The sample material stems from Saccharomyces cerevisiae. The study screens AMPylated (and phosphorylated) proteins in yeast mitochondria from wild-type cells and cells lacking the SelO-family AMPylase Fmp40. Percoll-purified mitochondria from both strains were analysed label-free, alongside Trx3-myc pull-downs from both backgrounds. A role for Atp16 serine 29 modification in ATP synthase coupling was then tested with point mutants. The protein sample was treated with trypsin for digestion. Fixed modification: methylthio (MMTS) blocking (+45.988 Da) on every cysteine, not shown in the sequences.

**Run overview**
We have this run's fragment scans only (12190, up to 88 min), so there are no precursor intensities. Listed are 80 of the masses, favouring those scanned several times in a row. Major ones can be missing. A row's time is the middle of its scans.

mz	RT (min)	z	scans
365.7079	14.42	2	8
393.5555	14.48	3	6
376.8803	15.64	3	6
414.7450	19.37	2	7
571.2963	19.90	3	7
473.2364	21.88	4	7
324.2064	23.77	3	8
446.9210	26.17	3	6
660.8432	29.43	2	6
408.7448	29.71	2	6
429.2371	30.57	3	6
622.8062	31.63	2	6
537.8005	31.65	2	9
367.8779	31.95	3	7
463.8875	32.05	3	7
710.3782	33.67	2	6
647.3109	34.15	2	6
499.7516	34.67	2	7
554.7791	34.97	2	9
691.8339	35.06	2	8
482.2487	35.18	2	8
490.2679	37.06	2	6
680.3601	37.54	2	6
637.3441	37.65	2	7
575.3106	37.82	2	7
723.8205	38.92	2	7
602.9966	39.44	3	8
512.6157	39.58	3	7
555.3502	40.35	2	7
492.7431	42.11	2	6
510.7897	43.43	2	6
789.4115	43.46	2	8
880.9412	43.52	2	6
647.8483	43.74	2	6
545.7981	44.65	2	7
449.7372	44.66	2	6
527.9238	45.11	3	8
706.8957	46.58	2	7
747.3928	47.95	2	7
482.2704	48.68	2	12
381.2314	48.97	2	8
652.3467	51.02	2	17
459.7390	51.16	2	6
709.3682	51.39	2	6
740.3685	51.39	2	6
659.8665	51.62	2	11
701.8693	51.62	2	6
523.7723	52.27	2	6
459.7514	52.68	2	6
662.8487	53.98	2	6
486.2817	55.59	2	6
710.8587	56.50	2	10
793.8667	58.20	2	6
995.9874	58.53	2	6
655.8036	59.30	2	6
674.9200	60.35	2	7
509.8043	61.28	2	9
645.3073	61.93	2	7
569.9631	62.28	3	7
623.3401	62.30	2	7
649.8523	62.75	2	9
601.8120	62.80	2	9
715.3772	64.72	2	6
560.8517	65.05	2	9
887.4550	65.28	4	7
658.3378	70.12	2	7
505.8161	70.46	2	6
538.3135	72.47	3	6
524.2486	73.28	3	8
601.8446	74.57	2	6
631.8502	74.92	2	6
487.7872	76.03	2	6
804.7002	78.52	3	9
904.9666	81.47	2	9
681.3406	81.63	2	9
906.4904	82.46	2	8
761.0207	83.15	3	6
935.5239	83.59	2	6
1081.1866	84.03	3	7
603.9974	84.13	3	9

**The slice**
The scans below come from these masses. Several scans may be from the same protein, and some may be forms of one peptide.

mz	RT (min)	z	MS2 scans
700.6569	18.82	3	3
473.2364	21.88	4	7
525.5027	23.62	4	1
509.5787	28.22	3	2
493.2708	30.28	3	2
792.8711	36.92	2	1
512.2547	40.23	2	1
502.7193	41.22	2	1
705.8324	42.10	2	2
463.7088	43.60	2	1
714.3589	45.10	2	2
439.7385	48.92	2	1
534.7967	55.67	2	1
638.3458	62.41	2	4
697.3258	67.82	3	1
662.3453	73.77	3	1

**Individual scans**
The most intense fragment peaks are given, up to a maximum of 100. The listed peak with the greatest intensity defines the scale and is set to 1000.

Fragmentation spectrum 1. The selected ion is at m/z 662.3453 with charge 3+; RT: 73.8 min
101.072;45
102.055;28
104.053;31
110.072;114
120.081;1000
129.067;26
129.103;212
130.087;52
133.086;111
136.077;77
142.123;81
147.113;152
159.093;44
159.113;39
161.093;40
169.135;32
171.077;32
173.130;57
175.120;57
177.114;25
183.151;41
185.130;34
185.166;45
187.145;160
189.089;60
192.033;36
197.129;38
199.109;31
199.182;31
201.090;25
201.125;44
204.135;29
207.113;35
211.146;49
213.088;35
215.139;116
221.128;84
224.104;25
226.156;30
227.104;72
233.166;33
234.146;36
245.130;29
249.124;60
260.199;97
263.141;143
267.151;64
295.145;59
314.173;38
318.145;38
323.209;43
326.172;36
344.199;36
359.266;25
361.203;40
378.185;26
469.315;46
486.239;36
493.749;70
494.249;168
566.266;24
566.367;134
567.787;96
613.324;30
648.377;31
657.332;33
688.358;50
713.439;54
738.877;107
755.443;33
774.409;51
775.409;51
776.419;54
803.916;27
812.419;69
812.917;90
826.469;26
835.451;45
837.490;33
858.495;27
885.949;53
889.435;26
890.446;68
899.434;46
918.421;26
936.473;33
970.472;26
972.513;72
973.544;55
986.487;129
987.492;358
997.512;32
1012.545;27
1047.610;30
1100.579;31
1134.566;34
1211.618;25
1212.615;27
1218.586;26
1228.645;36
Matched peaks:
120.081 → F immonium
129.103 → y1-H2O
187.145 → a2
147.113 → y1
215.139 → b2
110.072 → H immonium
738.877 → y12^2
260.199 → y2
812.917 → y13^2 iso1
972.513 → y8
812.419 → y13^2
885.949 → y14^2
130.087 → y1-NH3
688.358 → y11^2
101.072 → Q immonium
835.451 → y7
197.129 → b2-H2O
1228.645 → y10
344.199 → b3-H2O
936.473 → y15^2
1100.579 → y9
102.055 → E immonium
1212.615 → y10-NH3 iso1
1211.618 → y10-NH3
359.266 → y3
Best hit: LTFFTFQQHEFEAVIK (firm)

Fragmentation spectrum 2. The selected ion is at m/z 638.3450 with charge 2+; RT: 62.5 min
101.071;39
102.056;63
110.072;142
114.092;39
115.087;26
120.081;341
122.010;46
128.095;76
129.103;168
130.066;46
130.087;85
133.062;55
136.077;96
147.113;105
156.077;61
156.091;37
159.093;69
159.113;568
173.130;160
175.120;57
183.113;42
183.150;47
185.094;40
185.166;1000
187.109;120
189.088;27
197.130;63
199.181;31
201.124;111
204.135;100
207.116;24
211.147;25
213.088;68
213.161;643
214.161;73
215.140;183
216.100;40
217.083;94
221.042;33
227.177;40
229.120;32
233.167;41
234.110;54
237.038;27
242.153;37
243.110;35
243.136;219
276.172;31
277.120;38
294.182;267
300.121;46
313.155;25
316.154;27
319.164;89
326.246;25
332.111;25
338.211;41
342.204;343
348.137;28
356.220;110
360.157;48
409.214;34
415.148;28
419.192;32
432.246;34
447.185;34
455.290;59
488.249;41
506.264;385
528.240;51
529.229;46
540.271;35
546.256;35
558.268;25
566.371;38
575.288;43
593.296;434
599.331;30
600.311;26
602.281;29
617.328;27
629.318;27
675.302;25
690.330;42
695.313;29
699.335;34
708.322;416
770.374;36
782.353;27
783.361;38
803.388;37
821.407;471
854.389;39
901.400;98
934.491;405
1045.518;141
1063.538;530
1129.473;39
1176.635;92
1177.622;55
Matched peaks:
185.166 → a2
213.161 → b2
1063.538 → y9
821.407 → y7
593.296 → y5
708.322 → y6
934.491 → y8
506.264 → y4
342.204 → b3
120.081 → F immonium
294.182 → y2
243.136 → int(LE)
215.140 → int(LE-CO)
129.103 → y1-H2O
1045.518 → y9-H2O
201.124 → int(LD-CO)
356.220 → int(LEL)
147.113 → y1
130.087 → y1-NH3
213.088 → int(PD)
102.056 → E immonium
455.290 → b4
360.157 → int(PDF)
300.121 → int(DSP)
575.288 → y5-H2O
488.249 → y4-H2O
338.211 → int(LEL-H2O)
227.177 → int(LL)
185.094 → int(SP)
803.388 → y7-H2O
409.214 → y3
229.120 → int(LD)
276.172 → y2-H2O
199.181 → int(LL-CO)
415.148 → int(DSPD)
316.154 → int(LDS)
Best hit: VLELLDSPDFK (firm)

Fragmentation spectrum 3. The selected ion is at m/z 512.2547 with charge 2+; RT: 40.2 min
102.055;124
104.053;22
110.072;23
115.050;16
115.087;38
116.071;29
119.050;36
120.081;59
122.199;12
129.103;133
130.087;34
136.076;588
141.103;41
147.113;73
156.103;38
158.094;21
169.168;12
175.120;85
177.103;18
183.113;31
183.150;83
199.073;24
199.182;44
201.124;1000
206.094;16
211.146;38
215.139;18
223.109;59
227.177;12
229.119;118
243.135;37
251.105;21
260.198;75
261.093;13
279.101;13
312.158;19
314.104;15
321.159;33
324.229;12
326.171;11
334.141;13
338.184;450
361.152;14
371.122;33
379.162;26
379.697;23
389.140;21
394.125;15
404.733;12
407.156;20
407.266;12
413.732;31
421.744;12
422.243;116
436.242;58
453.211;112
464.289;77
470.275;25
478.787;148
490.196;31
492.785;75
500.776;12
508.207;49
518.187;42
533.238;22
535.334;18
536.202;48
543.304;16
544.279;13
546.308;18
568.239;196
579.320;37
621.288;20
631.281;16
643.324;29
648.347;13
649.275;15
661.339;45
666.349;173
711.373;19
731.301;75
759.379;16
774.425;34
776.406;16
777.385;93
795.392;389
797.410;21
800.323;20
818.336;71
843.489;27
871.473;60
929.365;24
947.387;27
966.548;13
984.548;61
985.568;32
Matched peaks:
201.124 → a2
795.392 → y7
666.349 → y6
129.103 → y1-H2O
102.055 → E immonium
229.119 → b2
777.385 → y7-H2O
464.289 → y4
260.198 → y2
147.113 → y1
120.081 → F immonium
579.320 → y5
130.087 → y1-NH3
407.156 → int(SDGF)
407.266 → y3
Best hit: DIESDGFIK (firm)

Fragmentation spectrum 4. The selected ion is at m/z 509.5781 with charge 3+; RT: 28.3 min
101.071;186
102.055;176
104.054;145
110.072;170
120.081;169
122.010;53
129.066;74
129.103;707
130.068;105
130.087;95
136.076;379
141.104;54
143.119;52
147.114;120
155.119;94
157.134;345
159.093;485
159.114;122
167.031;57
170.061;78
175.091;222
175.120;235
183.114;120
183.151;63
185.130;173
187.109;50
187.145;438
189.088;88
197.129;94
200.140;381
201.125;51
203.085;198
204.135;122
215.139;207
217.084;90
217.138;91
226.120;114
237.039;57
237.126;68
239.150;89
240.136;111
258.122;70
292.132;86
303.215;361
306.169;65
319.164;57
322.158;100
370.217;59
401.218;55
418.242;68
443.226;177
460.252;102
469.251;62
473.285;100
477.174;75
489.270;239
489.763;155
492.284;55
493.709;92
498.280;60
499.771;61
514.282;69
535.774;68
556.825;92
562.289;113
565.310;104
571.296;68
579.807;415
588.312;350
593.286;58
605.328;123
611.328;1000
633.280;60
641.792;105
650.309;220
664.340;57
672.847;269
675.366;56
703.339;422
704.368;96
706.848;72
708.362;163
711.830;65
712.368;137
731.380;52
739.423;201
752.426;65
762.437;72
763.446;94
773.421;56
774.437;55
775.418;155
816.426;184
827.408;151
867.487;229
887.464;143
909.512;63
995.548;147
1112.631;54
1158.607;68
Matched peaks:
200.140 → a2
303.215 → y2
175.120 → y1
650.309 → y10^2
120.081 → F immonium
827.408 → y6
641.792 → y10-NH3^2
565.310 → y4
706.848 → y11^2
535.774 → y8^2
418.242 → y3
469.251 → y7-H2O^2
593.286 → y9^2
401.218 → y3-NH3
Best hit: NLNDDKDFFDKR (firm)

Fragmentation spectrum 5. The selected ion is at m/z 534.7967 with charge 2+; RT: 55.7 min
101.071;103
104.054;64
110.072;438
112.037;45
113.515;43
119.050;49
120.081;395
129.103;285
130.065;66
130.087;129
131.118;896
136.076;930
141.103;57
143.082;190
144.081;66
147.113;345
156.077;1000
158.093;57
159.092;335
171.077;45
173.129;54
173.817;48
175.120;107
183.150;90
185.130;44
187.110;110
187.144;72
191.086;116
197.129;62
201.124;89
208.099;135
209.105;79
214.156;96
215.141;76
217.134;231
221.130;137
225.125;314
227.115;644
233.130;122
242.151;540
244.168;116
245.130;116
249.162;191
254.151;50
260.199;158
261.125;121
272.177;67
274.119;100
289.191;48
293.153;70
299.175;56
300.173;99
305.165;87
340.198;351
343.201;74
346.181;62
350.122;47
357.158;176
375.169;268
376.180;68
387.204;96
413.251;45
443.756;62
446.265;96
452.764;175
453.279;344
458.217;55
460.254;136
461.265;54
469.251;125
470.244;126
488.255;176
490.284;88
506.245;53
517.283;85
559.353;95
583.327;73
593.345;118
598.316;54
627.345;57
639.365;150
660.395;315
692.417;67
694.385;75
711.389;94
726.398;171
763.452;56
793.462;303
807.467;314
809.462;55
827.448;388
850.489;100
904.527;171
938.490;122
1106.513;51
Matched peaks:
156.077 → y1
227.115 → y2
242.151 → b2
110.072 → H immonium
827.448 → y7
340.198 → y3
453.279 → y4
159.092 → W immonium
225.125 → b2-NH3
375.169 → int(TSW)
488.255 → int(TSWL)
357.158 → int(TSW-H2O)
726.398 → y6
639.365 → y5
469.251 → y8-H2O^2
938.490 → y8-NH3
101.071 → Q immonium
387.204 → int(SWL)
214.156 → a2
711.389 → b6-H2O
209.105 → y2-H2O
343.201 → b3
Best hit: LQTSWLLAH (firm)

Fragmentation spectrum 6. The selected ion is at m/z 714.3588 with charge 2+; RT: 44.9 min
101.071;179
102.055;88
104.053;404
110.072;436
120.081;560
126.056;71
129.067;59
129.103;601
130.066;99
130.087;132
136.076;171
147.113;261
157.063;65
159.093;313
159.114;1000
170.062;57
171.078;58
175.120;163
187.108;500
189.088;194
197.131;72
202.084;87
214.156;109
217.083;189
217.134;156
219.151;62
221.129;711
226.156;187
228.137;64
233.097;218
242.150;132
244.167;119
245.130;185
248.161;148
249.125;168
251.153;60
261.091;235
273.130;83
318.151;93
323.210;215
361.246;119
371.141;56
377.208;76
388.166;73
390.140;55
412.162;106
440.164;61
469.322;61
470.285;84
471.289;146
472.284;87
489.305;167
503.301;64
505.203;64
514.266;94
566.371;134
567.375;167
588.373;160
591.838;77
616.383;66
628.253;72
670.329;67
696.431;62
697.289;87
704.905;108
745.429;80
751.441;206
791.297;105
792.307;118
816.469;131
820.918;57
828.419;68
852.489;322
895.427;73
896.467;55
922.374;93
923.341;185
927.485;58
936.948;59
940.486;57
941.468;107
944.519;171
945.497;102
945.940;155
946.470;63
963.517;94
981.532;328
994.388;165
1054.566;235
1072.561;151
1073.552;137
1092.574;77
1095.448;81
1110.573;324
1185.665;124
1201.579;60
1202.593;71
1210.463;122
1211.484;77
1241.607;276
Matched peaks:
159.114 → a2
129.103 → y1-H2O
187.108 → b2
104.053 → M immonium
981.532 → y8
1110.573 → y9
852.489 → y7
1241.607 → y10
147.113 → y1
751.441 → y6
101.071 → Q immonium
136.076 → Y immonium
489.305 → y4
588.373 → y5
248.161 → y2
130.087 → y1-NH3
361.246 → y3
963.517 → y8-H2O
318.151 → b3
102.055 → E immonium
472.284 → y4-NH3
Best hit: SVMEETYVQITK (firm)
Apparently also in the isolation window: QLLQQAEISQLR (2+), giving y1 175.120, b2 242.150, y5 616.383, y6 745.429, y8 944.519, y10 1185.665

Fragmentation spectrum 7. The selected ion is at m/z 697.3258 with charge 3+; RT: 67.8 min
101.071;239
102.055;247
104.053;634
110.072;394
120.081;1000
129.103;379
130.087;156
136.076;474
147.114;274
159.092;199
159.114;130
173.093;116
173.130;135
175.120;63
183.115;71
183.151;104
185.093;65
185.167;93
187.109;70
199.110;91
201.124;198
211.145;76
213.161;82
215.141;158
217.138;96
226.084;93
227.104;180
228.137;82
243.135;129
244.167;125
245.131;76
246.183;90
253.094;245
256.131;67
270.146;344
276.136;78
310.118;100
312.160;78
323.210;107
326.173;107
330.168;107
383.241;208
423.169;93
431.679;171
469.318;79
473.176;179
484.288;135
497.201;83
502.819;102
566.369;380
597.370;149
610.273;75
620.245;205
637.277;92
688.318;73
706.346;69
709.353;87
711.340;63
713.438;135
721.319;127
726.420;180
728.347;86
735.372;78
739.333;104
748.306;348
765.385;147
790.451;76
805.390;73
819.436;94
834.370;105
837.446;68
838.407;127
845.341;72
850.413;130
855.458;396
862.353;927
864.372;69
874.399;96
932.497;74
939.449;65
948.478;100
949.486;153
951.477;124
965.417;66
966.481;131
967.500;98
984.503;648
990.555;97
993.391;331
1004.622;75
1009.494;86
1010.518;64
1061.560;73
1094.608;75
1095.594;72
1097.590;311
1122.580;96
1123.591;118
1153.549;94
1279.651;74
Matched peaks:
120.081 → F immonium
862.353 → b7
984.503 → y8
104.053 → M immonium
136.076 → Y immonium
855.458 → y7
110.072 → H immonium
129.103 → y1-H2O
748.306 → b6
993.391 → b8
1097.590 → y9
147.114 → y1
102.055 → E immonium
253.094 → b2
101.071 → Q immonium
383.241 → y3
620.245 → b5
726.420 → y6
473.176 → b4
431.679 → b7^2
215.141 → int(LT)
130.087 → y1-NH3
597.370 → y5
484.288 → y4
966.481 → y8-H2O
243.135 → int(LE)
310.118 → b3
217.138 → int(ML-CO)
423.169 → b7-NH3^2
246.183 → y2
497.201 → b8^2
276.136 → int(FQ)
245.131 → int(ML)
837.446 → y7-H2O
Best hit: DHGYFQNMLEEELTHVK (firm)

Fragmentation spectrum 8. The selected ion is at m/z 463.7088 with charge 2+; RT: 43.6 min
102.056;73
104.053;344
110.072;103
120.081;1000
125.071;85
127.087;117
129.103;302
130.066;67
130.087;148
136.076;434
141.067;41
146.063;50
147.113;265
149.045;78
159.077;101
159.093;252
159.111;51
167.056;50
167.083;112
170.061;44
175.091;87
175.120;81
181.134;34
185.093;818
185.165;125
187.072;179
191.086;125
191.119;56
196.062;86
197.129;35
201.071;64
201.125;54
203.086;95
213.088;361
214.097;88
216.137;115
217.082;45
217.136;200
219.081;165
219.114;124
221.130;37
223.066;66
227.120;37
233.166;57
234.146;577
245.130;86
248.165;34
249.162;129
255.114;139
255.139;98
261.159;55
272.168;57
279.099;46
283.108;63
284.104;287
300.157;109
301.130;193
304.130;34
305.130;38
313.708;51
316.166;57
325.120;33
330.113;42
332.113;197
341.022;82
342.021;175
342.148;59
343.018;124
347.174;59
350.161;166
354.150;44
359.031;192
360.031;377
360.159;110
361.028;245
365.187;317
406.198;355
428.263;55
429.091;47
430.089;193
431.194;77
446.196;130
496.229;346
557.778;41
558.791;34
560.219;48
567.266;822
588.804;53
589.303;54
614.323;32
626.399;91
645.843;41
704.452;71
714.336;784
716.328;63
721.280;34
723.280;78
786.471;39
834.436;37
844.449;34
Matched peaks:
120.081 → F immonium
567.266 → y5
185.093 → a2
714.336 → y6
234.146 → y2
213.088 → b2
406.198 → y7^2
496.229 → y4
104.053 → M immonium
365.187 → y3
129.103 → y1-H2O
147.113 → y1
217.136 → int(PF-CO)
219.081 → int(MS)
130.087 → y1-NH3
191.086 → int(MS-CO)
219.114 → int(FA)
216.137 → y2-H2O
360.159 → b3
203.086 → int(AM)
175.091 → int(AM-CO)
245.130 → int(PF)
431.194 → b4
201.071 → int(MS-H2O)
342.148 → b3-H2O
347.174 → y3-H2O
316.166 → int(PFA)
191.119 → int(FA-CO)
Best hit: DPFAMMSK (firm)

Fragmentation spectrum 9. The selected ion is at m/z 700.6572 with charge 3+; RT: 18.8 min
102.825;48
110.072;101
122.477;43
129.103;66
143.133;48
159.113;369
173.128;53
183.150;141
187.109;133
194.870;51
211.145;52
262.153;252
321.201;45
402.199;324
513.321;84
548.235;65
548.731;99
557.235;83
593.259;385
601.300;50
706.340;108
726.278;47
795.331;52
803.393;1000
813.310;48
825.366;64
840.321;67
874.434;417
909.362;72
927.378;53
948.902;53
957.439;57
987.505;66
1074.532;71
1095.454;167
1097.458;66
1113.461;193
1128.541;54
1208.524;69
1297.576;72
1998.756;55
Matched peaks:
803.393 → y7
874.434 → y8
593.259 → y5
159.113 → a2
402.199 → y7^2
262.153 → y2
1113.461 → b11
1095.454 → b11-H2O
183.150 → int(PI-CO)
187.109 → b2
706.340 → y6
110.072 → H immonium
548.731 → b11-NH3^2
557.235 → b11^2
1297.576 → b13
1074.532 → y10
1208.524 → b12-H2O
987.505 → y9
548.235 → b11-H2O^2
825.366 → b8
957.439 → y18^2
211.145 → int(PI)
Best hit: SVNSDGHQSNSIAPISEDSR (good)

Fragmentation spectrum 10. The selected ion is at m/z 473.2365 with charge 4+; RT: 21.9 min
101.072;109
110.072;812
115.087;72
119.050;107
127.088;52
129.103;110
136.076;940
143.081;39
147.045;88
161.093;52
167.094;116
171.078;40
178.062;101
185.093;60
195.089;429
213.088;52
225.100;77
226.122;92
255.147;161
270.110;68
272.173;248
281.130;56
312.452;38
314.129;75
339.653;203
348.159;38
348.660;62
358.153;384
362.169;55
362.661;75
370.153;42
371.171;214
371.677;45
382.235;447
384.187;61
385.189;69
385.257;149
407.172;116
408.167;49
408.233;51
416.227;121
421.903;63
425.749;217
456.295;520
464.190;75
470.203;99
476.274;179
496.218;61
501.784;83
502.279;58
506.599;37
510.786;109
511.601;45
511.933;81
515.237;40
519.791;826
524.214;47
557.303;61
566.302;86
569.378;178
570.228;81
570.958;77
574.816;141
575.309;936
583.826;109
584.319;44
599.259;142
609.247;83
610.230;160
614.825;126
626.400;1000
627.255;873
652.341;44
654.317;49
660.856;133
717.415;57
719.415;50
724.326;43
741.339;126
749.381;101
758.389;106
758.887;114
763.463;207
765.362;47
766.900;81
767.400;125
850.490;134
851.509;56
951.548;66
Matched peaks:
626.400 → y6
136.076 → Y immonium
575.309 → y11-NH3^2
627.255 → b6
519.791 → y10^2
110.072 → H immonium
456.295 → y4
382.235 → y7^2
195.089 → int(GH)
358.153 → b3
272.173 → y2
425.749 → y8^2
763.463 → y7
476.274 → y9^2
569.378 → y5
255.147 → y2-NH3
385.257 → y3
599.259 → a6
574.816 → y11-H2O^2
850.490 → y8
660.856 → y13^2
767.400 → y15^2 iso1
167.094 → int(GH-CO)
407.172 → int(GHPD)
758.887 → y15-NH3^2 iso1
101.072 → Q immonium
510.786 → y10-H2O^2
583.826 → y11^2
758.389 → y15-NH3^2
470.203 → b9^2
226.122 → int(PQ)
609.247 → b6-H2O
511.933 → y15^3 iso1
766.900 → y15^2
570.228 → b5
225.100 → int(SH)
362.661 → b7^2
314.129 → b6^2
270.110 → int(PDG)
951.548 → y9
421.903 → y12^3
185.093 → int(PD-CO)
213.088 → int(PD)
511.601 → y15^3
652.341 → y13-NH3^2
Best hit: YGHPDGPQSTSHGIALPR (firm)

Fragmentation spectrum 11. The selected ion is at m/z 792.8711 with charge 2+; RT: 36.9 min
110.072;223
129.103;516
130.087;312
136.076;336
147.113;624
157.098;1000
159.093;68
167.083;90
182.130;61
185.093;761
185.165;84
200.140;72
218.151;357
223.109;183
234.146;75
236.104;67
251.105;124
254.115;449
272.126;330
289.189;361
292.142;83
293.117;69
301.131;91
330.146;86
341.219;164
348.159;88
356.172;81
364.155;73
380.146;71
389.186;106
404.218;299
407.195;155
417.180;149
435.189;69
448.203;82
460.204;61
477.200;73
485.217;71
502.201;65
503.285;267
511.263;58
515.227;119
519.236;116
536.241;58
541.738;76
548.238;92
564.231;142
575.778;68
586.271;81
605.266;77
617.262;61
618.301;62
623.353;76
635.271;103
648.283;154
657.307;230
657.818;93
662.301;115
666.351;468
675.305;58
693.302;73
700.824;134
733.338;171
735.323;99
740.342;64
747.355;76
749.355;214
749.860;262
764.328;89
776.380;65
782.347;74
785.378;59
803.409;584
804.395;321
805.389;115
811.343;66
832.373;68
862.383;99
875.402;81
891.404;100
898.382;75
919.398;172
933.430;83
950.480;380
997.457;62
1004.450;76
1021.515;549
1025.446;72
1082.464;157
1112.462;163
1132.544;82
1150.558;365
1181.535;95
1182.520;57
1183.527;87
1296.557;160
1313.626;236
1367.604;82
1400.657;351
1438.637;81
Matched peaks:
157.098 → a2
185.093 → b2
147.113 → y1
803.409 → y7
1021.515 → y9
129.103 → y1-H2O
666.351 → y6
254.115 → b3-H2O
950.480 → y8
1150.558 → y10
289.189 → y3
218.151 → y2
1400.657 → y12
136.076 → Y immonium
272.126 → b3
130.087 → y1-NH3
404.218 → y4
503.285 → y5
749.860 → y13^2 iso1
1313.626 → y11
657.307 → y11^2
110.072 → H immonium
749.355 → y13^2
223.109 → int(SY-CO)
919.398 → b8
1296.557 → b11
1082.464 → b9
407.195 → a4
417.180 → b4-H2O
564.231 → b5
700.824 → y12^2
251.105 → int(SY)
515.227 → int(HYVD)
519.236 → int(AFHY)
635.271 → b6
891.404 → a8
1181.535 → b10
548.238 → int(PSYEA)
301.131 → int(HY)
167.083 → b2-H2O
764.328 → b7-H2O
348.159 → int(PSY)
330.146 → int(PSY-H2O)
1367.604 → b12
1132.544 → y10-H2O
448.203 → int(FHY)
356.172 → int(AFH)
1438.637 → b13
541.738 → b9^2
782.347 → b7
364.155 → int(YEA)
477.200 → int(PSYE)
200.140 → y2-H2O
485.217 → int(EAFH)
380.146 → int(SYE)
435.189 → b4
293.117 → int(YE)
575.778 → y10^2
460.204 → b8^2
617.262 → b6-H2O
536.241 → a5
511.263 → y9^2
675.305 → b12-H2O^2
Best hit: SPSYEAFHYVDAAK (firm)

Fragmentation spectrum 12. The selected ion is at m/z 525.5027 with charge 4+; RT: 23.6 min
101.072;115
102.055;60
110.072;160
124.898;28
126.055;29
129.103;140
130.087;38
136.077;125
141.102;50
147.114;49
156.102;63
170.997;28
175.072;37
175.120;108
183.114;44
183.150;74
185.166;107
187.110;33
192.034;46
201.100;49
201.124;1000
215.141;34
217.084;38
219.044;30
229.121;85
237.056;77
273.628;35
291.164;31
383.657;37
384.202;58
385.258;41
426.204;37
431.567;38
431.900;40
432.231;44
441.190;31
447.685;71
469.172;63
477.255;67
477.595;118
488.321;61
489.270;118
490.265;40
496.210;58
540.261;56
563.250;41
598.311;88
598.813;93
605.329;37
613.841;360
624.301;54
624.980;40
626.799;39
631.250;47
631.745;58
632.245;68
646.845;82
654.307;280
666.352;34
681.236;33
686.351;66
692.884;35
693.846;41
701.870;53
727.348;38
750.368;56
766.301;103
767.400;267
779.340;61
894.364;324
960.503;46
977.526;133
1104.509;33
Matched peaks:
201.124 → a2
654.307 → y5
767.400 → y6
110.072 → H immonium
977.526 → y8
489.270 → y8^2
101.072 → Q immonium
175.120 → y1
229.121 → b2
469.172 → int(DSEH)
102.055 → E immonium
384.202 → y6^2
750.368 → y6-NH3
540.261 → y4
624.301 → y16^3
701.870 → y12^2
960.503 → y8-NH3
432.231 → y7-NH3^2
Best hit: DIDSEHPEAQPLLNNNHR (good)

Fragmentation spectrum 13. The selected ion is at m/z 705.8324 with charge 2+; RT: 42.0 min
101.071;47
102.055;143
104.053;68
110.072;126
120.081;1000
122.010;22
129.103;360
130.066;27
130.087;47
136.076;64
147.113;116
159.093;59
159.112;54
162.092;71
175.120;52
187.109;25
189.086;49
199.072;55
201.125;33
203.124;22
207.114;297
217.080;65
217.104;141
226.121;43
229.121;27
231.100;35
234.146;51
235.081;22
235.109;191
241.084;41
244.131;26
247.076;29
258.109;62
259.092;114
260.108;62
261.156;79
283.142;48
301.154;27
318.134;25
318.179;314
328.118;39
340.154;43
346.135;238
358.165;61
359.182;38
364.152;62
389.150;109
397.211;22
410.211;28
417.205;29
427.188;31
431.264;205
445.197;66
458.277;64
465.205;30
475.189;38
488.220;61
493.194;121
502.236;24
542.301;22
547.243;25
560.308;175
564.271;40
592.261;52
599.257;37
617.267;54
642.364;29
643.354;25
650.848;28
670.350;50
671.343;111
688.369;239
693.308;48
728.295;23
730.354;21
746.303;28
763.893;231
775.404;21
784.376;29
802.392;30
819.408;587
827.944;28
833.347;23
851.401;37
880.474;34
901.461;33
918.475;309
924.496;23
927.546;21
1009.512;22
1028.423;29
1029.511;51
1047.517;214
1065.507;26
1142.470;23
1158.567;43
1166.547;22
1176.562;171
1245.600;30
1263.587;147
Matched peaks:
120.081 → F immonium
819.408 → y7
129.103 → y1-H2O
318.179 → y3
918.475 → y8
207.114 → a2
688.369 → y6
1047.517 → y9
431.264 → y4
235.109 → b2
560.308 → y5
1176.562 → y10
1263.587 → y11
102.055 → E immonium
493.194 → b4
147.113 → y1
259.092 → int(EE)
671.343 → y6-NH3
389.150 → int(MQE)
261.156 → y2
104.053 → M immonium
445.197 → int(SEEV)
364.152 → b3
260.108 → int(MQ)
258.109 → int(QE)
358.165 → int(EEV)
488.220 → int(EVMQ)
592.261 → b5
1029.511 → y9-H2O
670.350 → y6-H2O
130.087 → y1-NH3
101.071 → Q immonium
340.154 → int(EEV-H2O)
241.084 → int(EE-H2O)
564.271 → a5
475.189 → b4-H2O
231.100 → int(EE-CO)
201.125 → int(EV-CO)
410.211 → y7^2
229.121 → int(EV)
301.154 → y3-NH3
244.131 → y2-NH3
502.236 → int(MQEI)
833.347 → b7-H2O
542.301 → y5-H2O
Best hit: FSEEVMQEIGNK (firm)

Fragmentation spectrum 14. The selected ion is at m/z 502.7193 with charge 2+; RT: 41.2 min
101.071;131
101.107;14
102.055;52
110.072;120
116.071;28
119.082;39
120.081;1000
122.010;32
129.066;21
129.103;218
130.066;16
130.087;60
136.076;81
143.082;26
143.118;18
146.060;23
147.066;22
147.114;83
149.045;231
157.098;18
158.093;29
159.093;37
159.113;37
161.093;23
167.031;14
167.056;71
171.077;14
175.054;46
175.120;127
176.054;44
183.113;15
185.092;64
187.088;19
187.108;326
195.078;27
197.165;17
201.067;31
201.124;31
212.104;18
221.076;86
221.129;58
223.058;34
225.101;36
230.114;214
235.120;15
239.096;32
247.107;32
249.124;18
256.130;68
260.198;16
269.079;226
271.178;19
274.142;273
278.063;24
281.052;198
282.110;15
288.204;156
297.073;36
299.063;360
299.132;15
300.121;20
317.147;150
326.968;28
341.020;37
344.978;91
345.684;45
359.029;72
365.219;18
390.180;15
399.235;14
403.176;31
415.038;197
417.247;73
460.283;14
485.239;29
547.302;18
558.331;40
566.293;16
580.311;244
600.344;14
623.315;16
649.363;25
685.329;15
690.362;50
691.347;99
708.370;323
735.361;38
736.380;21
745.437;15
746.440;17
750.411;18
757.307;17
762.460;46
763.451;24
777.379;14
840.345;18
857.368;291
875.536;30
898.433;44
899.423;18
Matched peaks:
120.081 → F immonium
708.370 → y5
857.368 → y6
580.311 → y4
269.079 → a2
288.204 → y2
101.071 → Q immonium
175.120 → y1
691.347 → y5-NH3
136.076 → Y immonium
417.247 → y3
102.055 → E immonium
690.362 → y5-H2O
345.684 → y5-H2O^2
297.073 → b2
158.093 → y1-NH3
271.178 → y2-NH3
840.345 → y6-NH3
399.235 → y3-H2O
Best hit: FCQYEIR (firm)

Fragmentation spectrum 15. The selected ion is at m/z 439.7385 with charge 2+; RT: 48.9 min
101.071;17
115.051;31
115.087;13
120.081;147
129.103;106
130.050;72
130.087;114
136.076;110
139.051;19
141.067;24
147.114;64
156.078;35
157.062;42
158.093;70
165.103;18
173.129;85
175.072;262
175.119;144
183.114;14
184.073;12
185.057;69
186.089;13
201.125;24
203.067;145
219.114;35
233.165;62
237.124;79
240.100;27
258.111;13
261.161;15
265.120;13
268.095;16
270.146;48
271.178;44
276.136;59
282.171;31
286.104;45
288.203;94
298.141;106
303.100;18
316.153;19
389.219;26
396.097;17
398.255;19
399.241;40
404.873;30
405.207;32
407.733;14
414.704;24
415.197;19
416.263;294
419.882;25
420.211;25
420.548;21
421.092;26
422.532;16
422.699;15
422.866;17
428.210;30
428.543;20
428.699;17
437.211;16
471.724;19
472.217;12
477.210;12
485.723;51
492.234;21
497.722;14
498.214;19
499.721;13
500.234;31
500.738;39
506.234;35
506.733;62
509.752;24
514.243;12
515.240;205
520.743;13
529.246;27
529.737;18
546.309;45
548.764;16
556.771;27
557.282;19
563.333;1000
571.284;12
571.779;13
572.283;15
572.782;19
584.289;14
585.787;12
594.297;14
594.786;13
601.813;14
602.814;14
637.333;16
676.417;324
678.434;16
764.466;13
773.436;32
Matched peaks:
563.333 → y4
676.417 → y5
416.263 → y3
175.072 → a2
120.081 → F immonium
203.067 → b2
175.119 → y1
298.141 → b3-H2O
288.203 → y2
173.129 → int(SL-CO)
158.093 → y1-NH3
185.057 → b2-H2O
233.165 → int(LF-CO)
276.136 → int(FQ)
546.309 → y4-NH3
271.178 → y2-NH3
399.241 → y3-NH3
282.171 → y4^2
389.219 → int(LFQ)
201.125 → int(SL)
316.153 → b3
398.255 → y3-H2O
101.071 → Q immonium
261.161 → int(LF)
183.114 → int(SL-H2O)
Best hit: DSLFQIR (firm)

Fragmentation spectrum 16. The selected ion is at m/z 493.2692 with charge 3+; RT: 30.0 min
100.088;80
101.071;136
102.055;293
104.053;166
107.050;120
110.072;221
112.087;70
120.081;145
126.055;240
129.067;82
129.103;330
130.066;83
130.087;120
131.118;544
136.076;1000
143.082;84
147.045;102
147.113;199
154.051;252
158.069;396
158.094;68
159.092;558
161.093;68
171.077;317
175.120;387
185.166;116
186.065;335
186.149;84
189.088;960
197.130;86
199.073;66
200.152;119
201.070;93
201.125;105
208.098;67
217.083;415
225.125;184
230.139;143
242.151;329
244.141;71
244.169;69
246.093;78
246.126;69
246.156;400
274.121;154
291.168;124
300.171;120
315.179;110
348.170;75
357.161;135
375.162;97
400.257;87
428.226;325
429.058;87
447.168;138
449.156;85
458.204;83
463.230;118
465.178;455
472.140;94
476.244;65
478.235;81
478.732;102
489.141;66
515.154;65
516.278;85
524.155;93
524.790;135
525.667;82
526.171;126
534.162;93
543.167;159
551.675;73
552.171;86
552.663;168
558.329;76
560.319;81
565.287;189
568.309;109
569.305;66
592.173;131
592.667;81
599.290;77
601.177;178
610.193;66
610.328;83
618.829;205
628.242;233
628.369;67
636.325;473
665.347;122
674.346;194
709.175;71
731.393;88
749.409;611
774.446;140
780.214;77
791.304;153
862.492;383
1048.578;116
Relative to scan 5, this peptide measures about 409.21 Da heavier. Shared peaks include that scan's b2. Shifted by that mass: scan 5's y1 to 565.287 (y5 here), y2 to 636.325 (y6 here), y3 to 749.409 (y7 here), y4 to 862.492 (y8 here), y5 to 1048.578 (y9 here).
Matched peaks:
749.409 → y7
159.092 → W immonium
636.325 → y6
862.492 → y8
129.103 → y1-H2O
242.151 → b2
428.226 → y4
110.072 → H immonium
618.829 → y11^2
147.113 → y1
674.346 → y12-NH3^2
565.287 → y5
225.125 → b2-NH3
101.071 → Q immonium
524.790 → y9^2
291.168 → y3
130.087 → y1-NH3
1048.578 → y9
568.309 → y10^2
731.393 → y7-H2O
516.278 → y9-NH3^2
599.290 → b5-NH3
Best hit: LQTSWLLAHHGSK (firm)

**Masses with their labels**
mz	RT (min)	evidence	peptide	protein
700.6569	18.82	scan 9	SVNSDGHQSNSIAPISEDSR	CCM1
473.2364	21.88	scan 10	YGHPDGPQSTSHGIALPR	SEC63
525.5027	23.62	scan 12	DIDSEHPEAQPLLNNNHR	YNL115C (or a close relative)
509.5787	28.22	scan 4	NLNDDKDFFDKR	SEC63
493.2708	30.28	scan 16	LQTSWLLAHHGSK	YNL115C (or a close relative)
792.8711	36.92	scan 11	SPSYEAFHYVDAAK	YNL115C (or a close relative)
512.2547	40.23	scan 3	DIESDGFIK	YNL115C (or a close relative)
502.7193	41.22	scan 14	FCQYEIR	CHO2
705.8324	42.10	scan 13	FSEEVMQEIGNK	MTF2
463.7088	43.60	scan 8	DPFAMMSK	SEC63
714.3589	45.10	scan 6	SVMEETYVQITK	SEC63
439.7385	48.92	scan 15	DSLFQIR	YNL115C (or a close relative)
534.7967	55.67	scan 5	LQTSWLLAH	YNL115C (or a close relative)
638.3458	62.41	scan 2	VLELLDSPDFK	RSM10
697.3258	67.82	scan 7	DHGYFQNMLEEELTHVK	MRM2
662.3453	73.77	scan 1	LTFFTFQQHEFEAVIK	CCM1

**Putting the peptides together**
- Scans 1 and 9: 2 peptides of Mitochondrial 15S rRNA processing factor CCM1 (CCM1, P48237). These scans cover residues 82-101 and 666-681 of its 864 residues.
- Scans 3, 5, 11, 12, 15 and 16: 6 peptides of Uncharacterized vacuolar membrane protein YNL115C (YNL115C, P53925). These scans cover residues 19-36, 53-68, 307-320 and 519-531 of its 644 residues. Each could also come from a close relative.
- Scans 4, 6, 8 and 10: 4 peptides of Protein translocation protein SEC63 (SEC63, P14906). These scans cover residues 167-178, 195-212, 486-493 and 539-550 of its 663 residues.